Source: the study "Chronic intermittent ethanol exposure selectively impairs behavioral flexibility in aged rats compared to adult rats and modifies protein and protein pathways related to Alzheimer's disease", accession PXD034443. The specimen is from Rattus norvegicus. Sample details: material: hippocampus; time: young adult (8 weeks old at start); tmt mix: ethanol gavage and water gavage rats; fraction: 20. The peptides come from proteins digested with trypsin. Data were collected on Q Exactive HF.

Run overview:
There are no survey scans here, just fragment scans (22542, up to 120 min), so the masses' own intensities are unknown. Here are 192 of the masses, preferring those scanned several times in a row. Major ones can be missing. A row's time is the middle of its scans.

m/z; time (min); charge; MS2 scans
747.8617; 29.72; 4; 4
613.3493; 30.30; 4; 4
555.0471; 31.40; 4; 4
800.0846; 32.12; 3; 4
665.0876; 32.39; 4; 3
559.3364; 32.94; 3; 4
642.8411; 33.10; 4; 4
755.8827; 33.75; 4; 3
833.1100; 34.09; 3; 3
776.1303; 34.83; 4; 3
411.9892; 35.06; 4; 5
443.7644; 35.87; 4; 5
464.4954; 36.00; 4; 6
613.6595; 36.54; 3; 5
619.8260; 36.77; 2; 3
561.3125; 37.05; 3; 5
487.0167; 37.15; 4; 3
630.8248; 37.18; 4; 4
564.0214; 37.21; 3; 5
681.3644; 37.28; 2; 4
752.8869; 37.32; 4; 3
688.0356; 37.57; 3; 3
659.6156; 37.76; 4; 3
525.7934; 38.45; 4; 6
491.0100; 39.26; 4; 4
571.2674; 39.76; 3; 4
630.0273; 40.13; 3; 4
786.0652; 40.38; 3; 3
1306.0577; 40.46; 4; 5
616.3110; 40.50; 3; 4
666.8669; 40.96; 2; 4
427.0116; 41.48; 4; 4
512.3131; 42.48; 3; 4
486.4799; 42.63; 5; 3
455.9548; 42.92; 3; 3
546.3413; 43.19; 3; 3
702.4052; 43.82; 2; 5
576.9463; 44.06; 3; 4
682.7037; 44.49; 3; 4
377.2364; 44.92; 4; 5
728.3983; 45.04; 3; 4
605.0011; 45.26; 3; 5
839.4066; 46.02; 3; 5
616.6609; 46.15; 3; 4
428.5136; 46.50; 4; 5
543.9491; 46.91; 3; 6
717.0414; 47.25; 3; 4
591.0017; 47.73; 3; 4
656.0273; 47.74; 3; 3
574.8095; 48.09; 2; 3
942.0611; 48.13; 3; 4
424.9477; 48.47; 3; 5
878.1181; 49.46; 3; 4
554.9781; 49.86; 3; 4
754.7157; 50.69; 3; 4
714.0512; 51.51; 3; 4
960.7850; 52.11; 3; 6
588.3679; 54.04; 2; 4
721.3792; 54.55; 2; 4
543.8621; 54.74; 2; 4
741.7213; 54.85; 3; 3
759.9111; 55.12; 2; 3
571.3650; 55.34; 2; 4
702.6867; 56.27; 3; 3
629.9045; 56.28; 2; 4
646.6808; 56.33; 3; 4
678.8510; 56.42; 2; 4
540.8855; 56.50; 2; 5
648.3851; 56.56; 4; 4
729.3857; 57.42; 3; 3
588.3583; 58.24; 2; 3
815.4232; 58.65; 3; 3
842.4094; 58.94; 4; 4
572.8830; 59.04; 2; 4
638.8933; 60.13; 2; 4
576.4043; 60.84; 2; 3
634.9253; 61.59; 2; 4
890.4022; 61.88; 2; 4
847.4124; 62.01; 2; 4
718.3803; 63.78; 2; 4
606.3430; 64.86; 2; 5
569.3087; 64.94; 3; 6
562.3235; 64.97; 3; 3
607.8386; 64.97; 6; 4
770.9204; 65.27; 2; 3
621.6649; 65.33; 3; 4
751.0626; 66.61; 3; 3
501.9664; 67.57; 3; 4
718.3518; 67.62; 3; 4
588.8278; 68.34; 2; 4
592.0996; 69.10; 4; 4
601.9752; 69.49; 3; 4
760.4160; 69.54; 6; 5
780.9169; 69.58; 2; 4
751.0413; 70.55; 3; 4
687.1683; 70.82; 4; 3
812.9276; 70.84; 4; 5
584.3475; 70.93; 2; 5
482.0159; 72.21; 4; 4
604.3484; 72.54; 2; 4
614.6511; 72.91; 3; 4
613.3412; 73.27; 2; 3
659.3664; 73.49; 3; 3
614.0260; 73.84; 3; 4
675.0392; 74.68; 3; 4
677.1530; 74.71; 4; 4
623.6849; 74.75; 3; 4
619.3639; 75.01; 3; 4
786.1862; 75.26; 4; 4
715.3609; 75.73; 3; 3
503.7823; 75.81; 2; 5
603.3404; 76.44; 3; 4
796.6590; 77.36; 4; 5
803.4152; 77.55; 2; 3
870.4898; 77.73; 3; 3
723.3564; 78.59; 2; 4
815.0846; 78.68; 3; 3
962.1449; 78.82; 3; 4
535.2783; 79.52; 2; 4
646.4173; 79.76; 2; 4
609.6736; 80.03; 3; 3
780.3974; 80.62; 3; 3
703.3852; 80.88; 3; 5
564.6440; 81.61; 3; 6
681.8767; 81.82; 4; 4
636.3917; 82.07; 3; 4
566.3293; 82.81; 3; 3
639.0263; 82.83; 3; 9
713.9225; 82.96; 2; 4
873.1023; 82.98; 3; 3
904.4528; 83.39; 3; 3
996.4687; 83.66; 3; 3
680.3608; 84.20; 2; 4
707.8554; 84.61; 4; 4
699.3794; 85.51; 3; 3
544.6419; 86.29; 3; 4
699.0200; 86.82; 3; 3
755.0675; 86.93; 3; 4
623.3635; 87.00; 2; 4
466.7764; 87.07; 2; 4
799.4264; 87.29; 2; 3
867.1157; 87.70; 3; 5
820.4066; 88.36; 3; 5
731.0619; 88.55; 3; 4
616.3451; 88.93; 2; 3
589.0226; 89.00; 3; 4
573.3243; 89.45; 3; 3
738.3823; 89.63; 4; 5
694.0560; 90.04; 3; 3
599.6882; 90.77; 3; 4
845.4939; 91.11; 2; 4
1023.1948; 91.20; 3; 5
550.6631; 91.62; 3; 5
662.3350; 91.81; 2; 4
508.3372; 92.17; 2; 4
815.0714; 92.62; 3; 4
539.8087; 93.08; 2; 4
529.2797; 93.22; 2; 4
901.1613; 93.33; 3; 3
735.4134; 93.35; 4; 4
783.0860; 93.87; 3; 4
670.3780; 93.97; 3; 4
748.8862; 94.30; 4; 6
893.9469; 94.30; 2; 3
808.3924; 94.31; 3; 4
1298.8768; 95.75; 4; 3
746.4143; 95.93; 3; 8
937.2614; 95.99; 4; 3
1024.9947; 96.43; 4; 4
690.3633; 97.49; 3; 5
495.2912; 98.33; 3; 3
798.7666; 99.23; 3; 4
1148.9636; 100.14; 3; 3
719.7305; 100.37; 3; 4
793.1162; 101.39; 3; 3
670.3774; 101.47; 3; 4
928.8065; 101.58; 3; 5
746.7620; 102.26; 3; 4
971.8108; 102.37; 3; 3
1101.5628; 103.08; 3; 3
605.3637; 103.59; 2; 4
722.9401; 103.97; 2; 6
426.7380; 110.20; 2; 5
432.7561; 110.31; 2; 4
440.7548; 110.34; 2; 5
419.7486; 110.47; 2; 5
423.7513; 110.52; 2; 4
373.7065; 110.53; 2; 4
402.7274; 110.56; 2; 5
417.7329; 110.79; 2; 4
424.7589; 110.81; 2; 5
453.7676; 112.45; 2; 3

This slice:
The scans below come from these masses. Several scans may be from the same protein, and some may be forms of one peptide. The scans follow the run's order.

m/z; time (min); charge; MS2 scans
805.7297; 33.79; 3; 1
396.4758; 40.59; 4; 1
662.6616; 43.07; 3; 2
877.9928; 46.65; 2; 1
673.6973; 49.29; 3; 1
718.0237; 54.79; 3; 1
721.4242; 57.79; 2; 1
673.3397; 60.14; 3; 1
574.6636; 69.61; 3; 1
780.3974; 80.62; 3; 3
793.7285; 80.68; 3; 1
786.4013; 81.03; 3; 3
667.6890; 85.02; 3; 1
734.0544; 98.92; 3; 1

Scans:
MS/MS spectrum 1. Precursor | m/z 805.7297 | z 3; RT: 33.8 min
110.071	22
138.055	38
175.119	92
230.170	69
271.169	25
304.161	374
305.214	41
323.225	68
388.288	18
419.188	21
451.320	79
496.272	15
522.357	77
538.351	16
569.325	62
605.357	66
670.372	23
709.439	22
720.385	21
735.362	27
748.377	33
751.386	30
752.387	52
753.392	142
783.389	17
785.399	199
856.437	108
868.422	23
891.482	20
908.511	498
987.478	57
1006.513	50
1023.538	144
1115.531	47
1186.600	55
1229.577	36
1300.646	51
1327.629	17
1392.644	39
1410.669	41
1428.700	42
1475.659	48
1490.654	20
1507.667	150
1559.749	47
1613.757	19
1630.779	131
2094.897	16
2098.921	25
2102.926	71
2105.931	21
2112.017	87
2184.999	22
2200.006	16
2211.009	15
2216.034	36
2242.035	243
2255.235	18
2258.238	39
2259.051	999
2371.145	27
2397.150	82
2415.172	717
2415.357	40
Putative IDs: {"(+304.21)-TYTDAMQNYN(+0.98)GK(+304.21)DER": "99%"}
Protein: Tetraspanin (Tspan7, A0A9K3Y7X8)
Labelled peaks:
175.119: y1
304.161: y2
305.214: cleaved tag
419.188: y3
569.325: b2
605.357: N(+0.98)GK(+304.21) internal
670.372: b3
720.385: N(+0.98)GK(+304.21)D internal
785.399: b4
856.437: b5
891.482: y5-NH3
908.511: y5
987.478: b6
1006.513: y6-NH3
1023.538: y6
1115.531: b7
1186.600: y7
1229.577: b8
1300.646: y8
1392.644: b9
1428.700: y9
1490.654: b10-NH3
1507.667: b10
1559.749: y10
1613.757: y11-NH3
1630.779: y11
2112.017: b13
2415.172: parent

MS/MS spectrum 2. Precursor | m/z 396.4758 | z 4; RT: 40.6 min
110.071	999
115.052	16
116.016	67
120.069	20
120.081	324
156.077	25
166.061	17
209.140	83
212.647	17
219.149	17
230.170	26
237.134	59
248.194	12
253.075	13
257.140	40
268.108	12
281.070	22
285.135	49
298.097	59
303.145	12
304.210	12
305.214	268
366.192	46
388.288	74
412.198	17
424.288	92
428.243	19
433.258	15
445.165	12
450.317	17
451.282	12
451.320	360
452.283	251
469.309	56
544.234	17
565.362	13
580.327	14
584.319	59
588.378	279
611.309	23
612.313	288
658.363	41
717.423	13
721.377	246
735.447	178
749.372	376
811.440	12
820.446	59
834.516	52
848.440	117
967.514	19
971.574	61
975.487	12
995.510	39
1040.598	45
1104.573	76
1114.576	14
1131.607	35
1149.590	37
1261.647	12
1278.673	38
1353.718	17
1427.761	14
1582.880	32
Putative IDs: {"(+304.21)-FC(+57.02)HVFHK(+304.21)": "99%"}
Protein: Huntingtin interacting protein 1 (Hip1, A0ABK0LGQ7)
Labelled peaks:
110.071: immonium H
120.081: immonium F
209.140: HV-CO internal
237.134: HV internal
257.140: FH-CO internal
285.135: FH internal
298.097: C(+57.02)H internal
305.214: cleaved tag
424.288: a1
451.320: y1
452.283: b1
544.234: C(+57.02)HVF internal
584.319: a2
588.378: y2
612.313: b2
721.377: a3
735.447: y3
749.372: b3
820.446: a4
834.516: y4
848.440: b4
967.514: a5
971.574: y5
995.510: b5
1131.607: y6
1582.880: parent

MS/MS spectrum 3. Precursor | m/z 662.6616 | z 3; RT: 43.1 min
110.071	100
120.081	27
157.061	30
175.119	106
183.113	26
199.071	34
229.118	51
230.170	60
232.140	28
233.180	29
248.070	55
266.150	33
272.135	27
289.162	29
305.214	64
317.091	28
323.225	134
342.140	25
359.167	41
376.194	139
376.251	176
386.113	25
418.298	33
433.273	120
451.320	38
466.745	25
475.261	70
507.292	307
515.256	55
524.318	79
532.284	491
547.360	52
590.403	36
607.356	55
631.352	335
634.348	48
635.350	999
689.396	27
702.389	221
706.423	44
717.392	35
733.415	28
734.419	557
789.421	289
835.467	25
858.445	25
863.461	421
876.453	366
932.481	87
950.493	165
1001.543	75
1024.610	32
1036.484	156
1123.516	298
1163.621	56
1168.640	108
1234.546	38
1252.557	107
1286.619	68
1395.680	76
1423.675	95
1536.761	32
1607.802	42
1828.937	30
Putative IDs: {"(+304.21)-AMQVESC(+57.02)SSAVGVSNR": "99%"}
Protein: Nuclear factor of activated T-cells 5 (Nfat5, D3ZGB1)
Labelled peaks:
175.119: y1
229.118: VE internal
248.070: SC(+57.02) internal
272.135: y2-NH3
289.162: y2
305.214: cleaved tag
359.167: y3-NH3
376.194: y3
376.251: b1
475.261: y4
507.292: b2
515.256: y5-NH3
532.284: y5
607.356: a3
631.352: y6
635.350: b3
702.389: y7
706.423: a4
717.392: b4-NH3
734.419: b4
789.421: y8
835.467: a5
858.445: y9-H2O
863.461: b5
876.453: y9
932.481: b6-H2O
950.493: b6
1036.484: y10
1123.516: y11
1234.546: y12-H2O
1252.557: y12

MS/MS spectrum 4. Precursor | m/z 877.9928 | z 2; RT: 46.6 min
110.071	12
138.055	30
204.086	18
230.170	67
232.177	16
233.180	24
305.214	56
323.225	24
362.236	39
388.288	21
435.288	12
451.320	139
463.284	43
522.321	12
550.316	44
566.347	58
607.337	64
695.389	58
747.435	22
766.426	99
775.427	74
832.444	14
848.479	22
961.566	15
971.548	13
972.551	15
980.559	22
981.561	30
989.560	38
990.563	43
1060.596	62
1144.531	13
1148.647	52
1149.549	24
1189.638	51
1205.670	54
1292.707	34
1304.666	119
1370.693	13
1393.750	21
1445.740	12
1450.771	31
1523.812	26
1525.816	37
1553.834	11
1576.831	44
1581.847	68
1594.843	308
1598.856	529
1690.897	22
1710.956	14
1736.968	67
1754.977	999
Putative IDs: {"(+304.21)-GTSGPATLAEDK(+304.21)": "99%"}
Protein: Tubby protein homolog (Tub, O88808)
Labelled peaks:
305.214: cleaved tag
362.236: b1
435.288: a2
451.320: y1
463.284: b2
522.321: a3
550.316: b3
566.347: y2
607.337: b4
695.389: y3
747.435: a6
766.426: y4
775.427: b6
961.566: a8
971.548: b8-H2O
972.551: b8-H2O iso1
980.559: y6
989.560: b8
990.563: b8 iso1
1060.596: b9
1148.647: y8
1189.638: b10
1205.670: y9
1292.707: y10
1304.666: b11
1393.750: y11
1754.977: parent

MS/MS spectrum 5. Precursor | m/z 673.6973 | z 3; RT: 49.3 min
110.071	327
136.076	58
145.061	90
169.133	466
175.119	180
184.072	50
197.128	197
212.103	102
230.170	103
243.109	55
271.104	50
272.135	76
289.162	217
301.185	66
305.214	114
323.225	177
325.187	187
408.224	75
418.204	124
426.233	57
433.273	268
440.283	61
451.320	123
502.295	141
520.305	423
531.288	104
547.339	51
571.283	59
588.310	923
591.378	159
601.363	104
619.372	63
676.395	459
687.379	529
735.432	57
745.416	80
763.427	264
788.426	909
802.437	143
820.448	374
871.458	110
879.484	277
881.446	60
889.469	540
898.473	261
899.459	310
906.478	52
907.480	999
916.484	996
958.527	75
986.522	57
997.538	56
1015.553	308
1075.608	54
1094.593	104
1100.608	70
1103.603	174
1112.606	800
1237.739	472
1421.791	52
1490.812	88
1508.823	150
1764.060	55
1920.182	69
Putative IDs: {"(+304.21)-QSVGSGSPVQTVGLENR": "99%"}
Protein: Adenomatous polyposis coli protein (Apc, P70478)
Labelled peaks:
145.061: GS internal
169.133: PV-CO internal
175.119: y1
197.128: PV internal
272.135: y2-NH3
289.162: y2
305.214: cleaved tag
325.187: PVQ internal
418.204: y3
426.233: PVQT internal
433.273: b1
502.295: b2-H2O
520.305: b2
531.288: y4
571.283: y5-NH3
588.310: y5
591.378: a3
601.363: b3-H2O
619.372: b3
676.395: b4
687.379: y6
735.432: a5
745.416: b5-H2O
763.427: b5
788.426: y7
802.437: b6-H2O
820.448: b6
879.484: a7
889.469: b7-H2O
898.473: y8-H2O
899.459: y8-NH3
907.480: b7
916.484: y8
986.522: b8-H2O
997.538: y9-H2O
1015.553: y9
1075.608: a9
1094.593: y10-H2O
1103.603: b9
1112.606: y10

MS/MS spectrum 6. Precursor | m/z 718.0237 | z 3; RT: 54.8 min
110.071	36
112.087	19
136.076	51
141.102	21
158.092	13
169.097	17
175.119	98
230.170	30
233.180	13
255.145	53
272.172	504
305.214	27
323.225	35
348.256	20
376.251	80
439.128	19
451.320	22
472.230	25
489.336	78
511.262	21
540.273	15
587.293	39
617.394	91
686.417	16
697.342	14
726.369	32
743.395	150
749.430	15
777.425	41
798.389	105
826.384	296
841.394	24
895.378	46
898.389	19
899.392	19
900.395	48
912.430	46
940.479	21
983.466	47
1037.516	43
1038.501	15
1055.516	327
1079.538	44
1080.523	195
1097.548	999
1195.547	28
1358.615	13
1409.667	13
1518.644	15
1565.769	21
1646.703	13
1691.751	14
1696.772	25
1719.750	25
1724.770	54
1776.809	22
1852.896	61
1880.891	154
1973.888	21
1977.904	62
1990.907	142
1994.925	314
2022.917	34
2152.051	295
Putative IDs: {"(+304.21)-ALQC(+57.02)YDPAADRWEPR": "99%"}
Protein: Kelch-like family member 26 (Klhl26, A0ABK0LIM8)
Labelled peaks:
112.087: immonium R-NH3
136.076: immonium Y
141.102: PA-CO internal
158.092: y1-NH3
169.097: PA internal
175.119: y1
255.145: y2-NH3
272.172: y2
305.214: cleaved tag
348.256: a1
376.251: b1
439.128: C(+57.02)YD internal
472.230: RWE internal
489.336: b2
511.262: PAADR internal
540.273: y9-H2O 2+
587.293: y4
617.394: b3
697.342: PAADRW internal
726.369: y5-NH3
743.395: y5
749.430: a4
777.425: b4
841.394: y6-NH3
912.430: y7-NH3
940.479: b5
983.466: y8-NH3
1055.516: b6
1079.538: y9-H2O
1080.523: y9-NH3
1097.548: y9
1195.547: y10-NH3
1358.615: y11-NH3
1409.667: b10
1518.644: y12-NH3
1565.769: b11
1646.703: y13-NH3
1776.809: y14
1852.896: a13
1880.891: b13
2152.051: parent

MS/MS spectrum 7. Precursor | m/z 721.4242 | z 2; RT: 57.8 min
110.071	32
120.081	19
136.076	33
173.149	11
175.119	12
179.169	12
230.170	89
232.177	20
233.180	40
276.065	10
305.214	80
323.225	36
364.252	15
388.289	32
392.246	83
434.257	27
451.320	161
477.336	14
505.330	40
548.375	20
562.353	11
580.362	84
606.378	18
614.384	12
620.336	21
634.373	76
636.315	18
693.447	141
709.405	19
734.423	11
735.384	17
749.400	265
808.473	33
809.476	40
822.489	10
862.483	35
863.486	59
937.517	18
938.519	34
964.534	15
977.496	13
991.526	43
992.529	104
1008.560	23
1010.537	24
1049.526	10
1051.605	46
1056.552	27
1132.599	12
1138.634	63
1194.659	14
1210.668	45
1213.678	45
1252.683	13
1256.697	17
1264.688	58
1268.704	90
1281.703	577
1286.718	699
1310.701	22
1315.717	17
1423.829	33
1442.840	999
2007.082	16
Putative IDs: {"(+304.21)-SLEDLEK(+304.21)": "90%", "(+304.21)-SIEDIEK(+304.21)": "10%"}
The sequence fits with Ile and with Leu.
Protein: Inositol polyphosphate-5-phosphatase F (Inpp5f, A0A8I5ZLP4)
Labelled peaks for the leading candidate:
305.214: cleaved tag
364.252: a1
392.246: b1
451.320: y1
477.336: a2
505.330: b2
562.353: y2-H2O
580.362: y2
606.378: a3
634.373: b3
693.447: y3
749.400: b4
808.473: y4
862.483: b5
937.517: y5
991.526: b6

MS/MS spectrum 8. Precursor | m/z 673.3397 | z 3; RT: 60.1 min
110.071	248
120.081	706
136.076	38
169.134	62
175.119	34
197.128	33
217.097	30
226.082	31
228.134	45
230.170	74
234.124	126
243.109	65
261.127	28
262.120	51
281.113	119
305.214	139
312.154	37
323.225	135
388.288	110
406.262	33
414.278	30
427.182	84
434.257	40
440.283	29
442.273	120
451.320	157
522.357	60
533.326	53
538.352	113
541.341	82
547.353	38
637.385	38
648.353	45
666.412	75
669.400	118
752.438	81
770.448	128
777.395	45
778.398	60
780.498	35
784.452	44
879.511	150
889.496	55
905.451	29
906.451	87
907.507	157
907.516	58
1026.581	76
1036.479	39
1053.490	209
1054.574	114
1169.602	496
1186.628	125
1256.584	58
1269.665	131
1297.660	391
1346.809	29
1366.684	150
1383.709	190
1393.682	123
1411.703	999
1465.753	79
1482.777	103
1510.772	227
Putative IDs: {"(+304.21)-HVQTHFDQNVLNFD": "99%"}
Protein: Tax1-binding protein 1 homolog (Tax1bp1, Q66HA4)
Labelled peaks:
110.071: immonium H
120.081: immonium F
228.134: VQ internal
234.124: NF-CO internal
243.109: QN internal
262.120: NF internal
281.113: y2
305.214: cleaved tag
414.278: a1
442.273: b1
541.341: b2
669.400: b3
752.438: b4-H2O
770.448: b4
879.511: a5
889.496: b5-H2O
907.507: b5
1026.581: a6
1054.574: b6
1169.602: b7
1269.665: a8
1297.660: b8
1383.709: a9
1393.682: b9-H2O
1411.703: b9
1482.777: a10
1510.772: b10

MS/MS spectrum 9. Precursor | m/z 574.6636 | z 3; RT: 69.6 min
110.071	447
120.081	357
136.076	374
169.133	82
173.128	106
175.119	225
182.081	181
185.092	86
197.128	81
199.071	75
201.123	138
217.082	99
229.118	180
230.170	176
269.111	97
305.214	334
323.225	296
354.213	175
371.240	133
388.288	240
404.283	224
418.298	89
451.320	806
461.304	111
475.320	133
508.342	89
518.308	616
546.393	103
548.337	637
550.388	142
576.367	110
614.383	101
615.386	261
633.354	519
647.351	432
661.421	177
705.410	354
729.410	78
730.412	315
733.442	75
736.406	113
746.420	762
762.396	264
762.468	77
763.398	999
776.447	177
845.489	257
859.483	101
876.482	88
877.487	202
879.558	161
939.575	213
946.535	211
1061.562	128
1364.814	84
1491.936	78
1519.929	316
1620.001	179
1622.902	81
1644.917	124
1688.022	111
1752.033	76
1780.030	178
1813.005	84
Putative IDs: {"DK(+304.21)LDTVVEFPVR": "99%"}
Protein: Ubiquitin carboxyl-terminal hydrolase 4 (Usp4, B2GUZ1)
Labelled peaks:
120.081: immonium F
175.119: y1
305.214: cleaved tag
354.213: y3-NH3
371.240: y3
518.308: y4
548.337: b2
647.351: y5
661.421: b3
746.420: y6
762.468: K(+304.21)LDT internal
776.447: b4
845.489: y7
859.483: b5-H2O
877.487: b5
946.535: y8
1061.562: y9

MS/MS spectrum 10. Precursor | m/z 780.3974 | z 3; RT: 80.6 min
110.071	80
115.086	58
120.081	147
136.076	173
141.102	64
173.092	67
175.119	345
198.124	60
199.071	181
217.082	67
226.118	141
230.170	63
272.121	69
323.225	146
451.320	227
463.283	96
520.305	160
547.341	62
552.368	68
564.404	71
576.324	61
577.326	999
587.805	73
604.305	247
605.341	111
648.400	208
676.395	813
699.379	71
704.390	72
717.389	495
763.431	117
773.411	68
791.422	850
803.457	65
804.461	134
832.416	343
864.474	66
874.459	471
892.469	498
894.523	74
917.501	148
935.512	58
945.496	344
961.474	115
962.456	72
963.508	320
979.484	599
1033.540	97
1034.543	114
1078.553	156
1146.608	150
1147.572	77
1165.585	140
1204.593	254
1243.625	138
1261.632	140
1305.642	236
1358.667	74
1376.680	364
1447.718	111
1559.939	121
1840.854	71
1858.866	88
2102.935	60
Putative IDs: {"(+304.21)-GTGGVDTAAT(-18.01)GSVFDISNLDR": "60%", "(+304.21)-GTGGVDTAATGS(-18.01)VFDISNLDR": "15%", "something unlisted": "25%"}
Positional isomers that this scan does not fully resolve.
Protein: a variant or close relative of Creatine kinase U-type, mitochondrial (Ckmt1, P25809), if the peptide is right
Labelled peaks for the leading candidate:
120.081: immonium F
173.092: TA internal
175.119: y1
199.071: DT-H2O internal
217.082: DT internal
226.118: AAT(-18.01) internal
463.283: b2
520.305: b3
577.326: b4
604.305: y5
648.400: a5
676.395: b5
699.379: y6-H2O
717.389: y6
763.431: a6
773.411: b6-H2O
791.422: b6
832.416: y7
864.474: a7
874.459: b7-H2O
892.469: b7
935.512: a8
945.496: b8-H2O
961.474: y8-H2O
962.456: y8-NH3
963.508: b8
979.484: y8
1034.543: b9
1078.553: y9
1147.572: y10-H2O
1165.585: y10
1204.593: y11-H2O
1243.625: b12-H2O
1261.632: b12
1305.642: y12
1358.667: y13-H2O
1376.680: y13
1447.718: y14

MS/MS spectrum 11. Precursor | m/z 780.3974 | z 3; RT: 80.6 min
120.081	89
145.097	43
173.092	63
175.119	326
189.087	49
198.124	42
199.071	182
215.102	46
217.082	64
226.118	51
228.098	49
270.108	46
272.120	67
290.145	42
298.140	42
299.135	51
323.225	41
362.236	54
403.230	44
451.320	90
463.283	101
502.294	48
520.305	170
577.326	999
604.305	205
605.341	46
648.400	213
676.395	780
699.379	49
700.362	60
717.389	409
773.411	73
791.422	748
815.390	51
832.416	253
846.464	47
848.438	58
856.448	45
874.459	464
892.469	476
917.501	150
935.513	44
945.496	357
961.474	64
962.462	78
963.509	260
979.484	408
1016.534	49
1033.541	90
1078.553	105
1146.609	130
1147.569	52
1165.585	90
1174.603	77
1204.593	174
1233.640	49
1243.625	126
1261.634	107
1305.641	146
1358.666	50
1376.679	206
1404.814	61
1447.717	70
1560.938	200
Putative IDs: {"(+304.21)-GTGGVDTAATGS(-18.01)VFDISNLDR": "55%", "(+304.21)-GTGGVDTAAT(-18.01)GSVFDISNLDR": "25%", "something unlisted": "20%"}
Positional isomers that this scan does not fully resolve.
Protein: a variant or close relative of Creatine kinase U-type, mitochondrial (Ckmt1, P25809)
Labelled peaks for the leading candidate:
120.081: immonium F
145.097: TA-CO internal
173.092: TA internal
175.119: y1
189.087: DT-CO internal
199.071: DT-H2O internal
215.102: VD internal
217.082: DT internal
226.118: GS(-18.01)V internal
228.098: TGS(-18.01) internal
290.145: y2
299.135: ATGS(-18.01) internal
362.236: b1
403.230: y3
463.283: b2
502.294: b3-H2O
520.305: b3
577.326: b4
604.305: y5
648.400: a5
676.395: b5
699.379: y6-H2O
700.362: y6-NH3
717.389: y6
773.411: b6-H2O
791.422: b6
815.390: y7-NH3
832.416: y7
874.459: b7-H2O
892.469: b7
935.513: a8
945.496: b8-H2O
961.474: y8-H2O
962.462: y8-NH3
963.509: b8
979.484: y8
1016.534: b9-H2O
1078.553: y9
1147.569: y10
1174.603: b11-H2O
1204.593: y11
1233.640: a12
1243.625: b12-H2O
1261.634: b12
1305.641: y12
1358.666: y13-H2O
1376.679: y13
1447.717: y14

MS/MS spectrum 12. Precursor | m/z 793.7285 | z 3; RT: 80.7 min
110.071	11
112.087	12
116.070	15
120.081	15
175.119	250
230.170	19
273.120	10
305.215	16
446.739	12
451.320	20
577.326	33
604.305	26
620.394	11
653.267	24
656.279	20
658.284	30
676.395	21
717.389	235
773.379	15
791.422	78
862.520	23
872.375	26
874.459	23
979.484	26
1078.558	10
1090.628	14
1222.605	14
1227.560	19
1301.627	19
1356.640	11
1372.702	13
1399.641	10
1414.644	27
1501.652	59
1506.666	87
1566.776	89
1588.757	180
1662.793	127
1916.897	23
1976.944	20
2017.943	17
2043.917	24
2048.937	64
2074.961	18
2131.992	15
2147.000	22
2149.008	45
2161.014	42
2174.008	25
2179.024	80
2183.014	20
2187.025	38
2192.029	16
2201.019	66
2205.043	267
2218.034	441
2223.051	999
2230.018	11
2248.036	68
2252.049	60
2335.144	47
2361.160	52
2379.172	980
Putative IDs: {"(+304.21)-GTGGVDTAATGSVFDISNLDR, carrying a sodium ion in place of a proton (+21.982 Da) at an undetermined site": "90%"}
Protein: a variant or close relative of Creatine kinase U-type, mitochondrial (Ckmt1, P25809)
Labelled peaks:
112.087: immonium R-NH3
120.081: immonium F
175.119: y1
273.120: y2-NH3
305.215: cleaved tag
577.326: b4
604.305: y5
676.395: b5
717.389: y6
979.484: y8
1078.558: y9
1222.605: y11
1301.627: b12
1566.776: y15
1662.793: b15
1916.897: y19
1976.944: b18
2017.943: y20
2205.043: b20
2379.172: parent

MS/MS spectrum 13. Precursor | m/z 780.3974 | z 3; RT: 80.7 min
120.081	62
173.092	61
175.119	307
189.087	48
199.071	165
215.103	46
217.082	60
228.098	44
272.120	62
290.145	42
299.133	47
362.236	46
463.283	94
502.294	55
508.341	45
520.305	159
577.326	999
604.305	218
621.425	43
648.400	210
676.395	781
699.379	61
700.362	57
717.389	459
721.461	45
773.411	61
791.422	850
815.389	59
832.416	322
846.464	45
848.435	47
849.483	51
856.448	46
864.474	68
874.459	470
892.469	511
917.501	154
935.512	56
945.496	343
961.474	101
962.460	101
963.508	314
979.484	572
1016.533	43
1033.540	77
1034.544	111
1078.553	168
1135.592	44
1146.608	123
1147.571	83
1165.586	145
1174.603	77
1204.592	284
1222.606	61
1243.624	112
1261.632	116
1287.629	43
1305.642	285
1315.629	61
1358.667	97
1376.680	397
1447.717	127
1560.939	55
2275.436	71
Compared with scan 12, the neutral mass is about 39.99 Da lighter. Shared peaks include scan 12's b4, b5, y1, y5, y6, y8, y9 and y11. Moved by the same mass: that scan's b12 to 1261.632.
Putative IDs: {"(+304.21)-GTGGVDTAAT(-18.01)GSVFDISNLDR": "50%", "(+304.21)-GTGGVDTAATGS(-18.01)VFDISNLDR": "35%", "something unlisted": "15%"}
Positional isomers that this scan does not fully resolve.
Protein: a variant or close relative of Creatine kinase U-type, mitochondrial (Ckmt1, P25809)
Labelled peaks for the leading candidate:
120.081: immonium F
173.092: TA internal
175.119: y1
189.087: DT-CO internal
199.071: DT-H2O internal
215.103: VD internal
217.082: DT internal
228.098: T(-18.01)GS internal
290.145: y2
299.133: AT(-18.01)GS internal
362.236: b1
463.283: b2
502.294: b3-H2O
520.305: b3
577.326: b4
604.305: y5
648.400: a5
676.395: b5
699.379: y6-H2O
700.362: y6-NH3
717.389: y6
773.411: b6-H2O
791.422: b6
815.389: y7-NH3
832.416: y7
864.474: a7
874.459: b7-H2O
892.469: b7
935.512: a8
945.496: b8-H2O
961.474: y8-H2O
962.460: y8-NH3
963.508: b8
979.484: y8
1016.533: b9-H2O
1034.544: b9
1078.553: y9
1146.608: a11
1147.571: y10-H2O
1165.586: y10
1174.603: b11
1204.592: y11-H2O
1222.606: y11
1243.624: b12-H2O
1261.632: b12
1287.629: y12-H2O
1305.642: y12
1358.667: y13-H2O
1376.680: y13
1447.717: y14

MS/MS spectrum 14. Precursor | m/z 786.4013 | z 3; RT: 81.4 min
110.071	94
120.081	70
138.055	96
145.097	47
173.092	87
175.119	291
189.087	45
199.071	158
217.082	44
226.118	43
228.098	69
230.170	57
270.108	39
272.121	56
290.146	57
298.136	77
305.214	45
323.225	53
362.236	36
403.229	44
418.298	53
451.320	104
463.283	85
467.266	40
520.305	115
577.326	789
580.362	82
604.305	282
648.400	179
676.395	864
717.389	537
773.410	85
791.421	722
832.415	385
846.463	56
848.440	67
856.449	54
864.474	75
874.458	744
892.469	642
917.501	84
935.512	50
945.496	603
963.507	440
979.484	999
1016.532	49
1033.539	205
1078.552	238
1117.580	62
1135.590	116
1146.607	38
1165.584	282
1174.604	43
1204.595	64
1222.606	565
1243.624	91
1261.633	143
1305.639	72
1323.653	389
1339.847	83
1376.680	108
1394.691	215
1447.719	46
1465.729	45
Compared with scan 12, the neutral mass is about 21.98 Da lighter. The peaks in common include scan 12's b4, b5, y1, y5, y6, y8, y9 and y11.
Putative IDs: {"(+304.21)-GTGGVDTAATGSVFDISNLDR": "99%"}
Protein: a variant or close relative of Creatine kinase U-type, mitochondrial (Ckmt1, P25809)
Labelled peaks:
120.081: immonium F
145.097: TA-CO internal
173.092: TA internal
175.119: y1
189.087: DT-CO internal
199.071: DT-H2O internal
217.082: DT internal
290.146: y2
305.214: cleaved tag
362.236: b1
403.229: y3
463.283: b2
520.305: b3
577.326: b4
604.305: y5
648.400: a5
676.395: b5
717.389: y6
773.410: b6-H2O
791.421: b6
832.415: y7
864.474: a7
874.458: b7-H2O
892.469: b7
935.512: a8
945.496: b8-H2O
963.507: b8
979.484: y8
1016.532: b9-H2O
1078.552: y9
1117.580: b10-H2O
1135.590: b10
1165.584: y10
1174.604: b11-H2O
1204.595: y11-H2O
1222.606: y11
1261.633: b12-H2O
1305.639: y12-H2O
1323.653: y12
1376.680: y13-H2O
1394.691: y13
1447.719: y14-H2O
1465.729: y14

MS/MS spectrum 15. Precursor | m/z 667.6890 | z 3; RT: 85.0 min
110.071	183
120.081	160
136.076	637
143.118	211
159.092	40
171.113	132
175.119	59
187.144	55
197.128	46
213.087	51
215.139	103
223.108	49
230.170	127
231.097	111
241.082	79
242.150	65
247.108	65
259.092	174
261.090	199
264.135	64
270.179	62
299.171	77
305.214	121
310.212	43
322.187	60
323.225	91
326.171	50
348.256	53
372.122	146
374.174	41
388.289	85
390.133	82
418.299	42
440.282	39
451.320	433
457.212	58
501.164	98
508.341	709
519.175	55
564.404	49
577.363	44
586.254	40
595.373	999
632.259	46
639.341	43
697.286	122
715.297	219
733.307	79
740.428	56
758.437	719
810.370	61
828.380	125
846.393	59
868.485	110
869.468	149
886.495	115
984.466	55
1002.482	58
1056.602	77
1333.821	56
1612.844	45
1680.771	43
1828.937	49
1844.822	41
Putative IDs: {"EEMELTLVGLQYSGK(+304.21)": "99%"}
Protein: Similar to ADP-ribosylation factor-like 10B (Predicted) (Arl8a, A6ICE2)
Labelled peaks:
136.076: immonium Y
143.118: GL-CO internal
171.113: GL internal
187.144: LT-CO internal
197.128: LT-H2O internal
215.139: LT internal
231.097: a2
241.082: b2-H2O
242.150: LQ internal
259.092: b2
261.090: EM internal
270.179: LVG internal
299.171: GLQ internal
305.214: cleaved tag
372.122: b3-H2O
374.174: MEL internal
390.133: b3
451.320: y1
501.164: b4-H2O
508.341: y2
519.175: b4
577.363: y3-H2O
595.373: y3
632.259: b5
715.297: b6-H2O
733.307: b6
740.428: y4-H2O
758.437: y4
828.380: b7-H2O
846.393: b7
868.485: y5-H2O
869.468: y5-NH3
886.495: y5
984.466: b9-H2O
1002.482: b9
1056.602: y7

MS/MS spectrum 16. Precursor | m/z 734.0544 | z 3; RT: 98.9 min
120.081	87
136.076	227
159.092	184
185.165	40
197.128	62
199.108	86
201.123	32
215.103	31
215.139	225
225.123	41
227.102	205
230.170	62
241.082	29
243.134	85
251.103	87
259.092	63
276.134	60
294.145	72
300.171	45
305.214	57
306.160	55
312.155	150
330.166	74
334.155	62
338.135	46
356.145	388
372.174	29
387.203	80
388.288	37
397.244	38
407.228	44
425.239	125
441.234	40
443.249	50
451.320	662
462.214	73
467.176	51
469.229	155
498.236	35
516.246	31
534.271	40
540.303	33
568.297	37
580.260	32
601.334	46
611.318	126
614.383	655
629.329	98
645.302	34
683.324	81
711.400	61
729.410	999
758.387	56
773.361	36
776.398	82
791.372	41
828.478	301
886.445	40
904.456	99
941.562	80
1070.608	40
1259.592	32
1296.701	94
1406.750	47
Putative IDs: {"EISLWFQPEELVDYK(+304.21)": "99%"}
Protein: Nucleoside diphosphate kinase A (Nme1, Q05982)
Labelled peaks:
120.081: immonium F
136.076: immonium Y
159.092: immonium W
199.108: PE-CO internal
201.123: IS internal
215.103: VD internal
215.139: a2
225.123: b2-H2O
227.102: PE internal
241.082: EE-H2O internal
243.134: b2
259.092: EE internal
276.134: FQ internal
300.171: LW internal
305.214: cleaved tag
306.160: WF-CO internal
312.155: b3-H2O
330.166: b3
334.155: WF internal
338.135: PEE-H2O internal
356.145: PEE internal
372.174: EEL internal
387.203: SLW internal
425.239: b4-H2O
443.249: b4
451.320: y1
462.214: WFQ internal
469.229: PEEL internal
534.271: SLWF internal
568.297: PEELV internal
601.334: a5
611.318: b5-H2O
614.383: y2
629.329: b5
683.324: PEELVD internal
711.400: y3-H2O
729.410: y3
758.387: b6-H2O
776.398: b6
828.478: y4
886.445: b7-H2O
904.456: b7
941.562: y5
1070.608: y6
1259.592: b10
1296.701: y8
1406.750: y9-H2O

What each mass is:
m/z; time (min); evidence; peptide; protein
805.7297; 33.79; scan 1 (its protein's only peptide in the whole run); (+304.21)-TYTDAMQNYN(+0.98)GK(+304.21)DER; Tspan7 (rests on one peptide)
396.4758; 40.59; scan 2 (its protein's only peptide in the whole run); (+304.21)-FC(+57.02)HVFHK(+304.21); Hip1 (rests on one peptide)
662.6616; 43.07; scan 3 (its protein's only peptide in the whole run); (+304.21)-AMQVESC(+57.02)SSAVGVSNR; Nfat5 (rests on one peptide)
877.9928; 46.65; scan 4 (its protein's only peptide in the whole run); (+304.21)-GTSGPATLAEDK(+304.21); Tub (rests on one peptide)
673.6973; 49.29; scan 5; (+304.21)-QSVGSGSPVQTVGLENR; Apc
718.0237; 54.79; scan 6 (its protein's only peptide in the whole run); (+304.21)-ALQC(+57.02)YDPAADRWEPR; Klhl26 (rests on one peptide)
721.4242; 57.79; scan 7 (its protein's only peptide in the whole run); (+304.21)-SLEDLEK(+304.21); Inpp5f (rests on one peptide)
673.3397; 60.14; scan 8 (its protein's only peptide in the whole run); (+304.21)-HVQTHFDQNVLNFD; Tax1bp1 (rests on one peptide)
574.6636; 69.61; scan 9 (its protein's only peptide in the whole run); DK(+304.21)LDTVVEFPVR; Usp4 (rests on one peptide)
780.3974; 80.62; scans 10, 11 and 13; (+304.21)-GTGGVDTAAT(-18.01)GSVFDISNLDR (uncertain); a variant or close relative of Ckmt1, if the peptide is right
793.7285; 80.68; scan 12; (+304.21)-GTGGVDTAATGSVFDISNLDR, carrying a sodium ion in place of a proton (+21.982 Da) at an undetermined site; a variant or close relative of Ckmt1
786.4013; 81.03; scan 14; (+304.21)-GTGGVDTAATGSVFDISNLDR; a variant or close relative of Ckmt1
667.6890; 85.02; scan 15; EEMELTLVGLQYSGK(+304.21); Arl8a
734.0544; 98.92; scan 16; EISLWFQPEELVDYK(+304.21); Nme1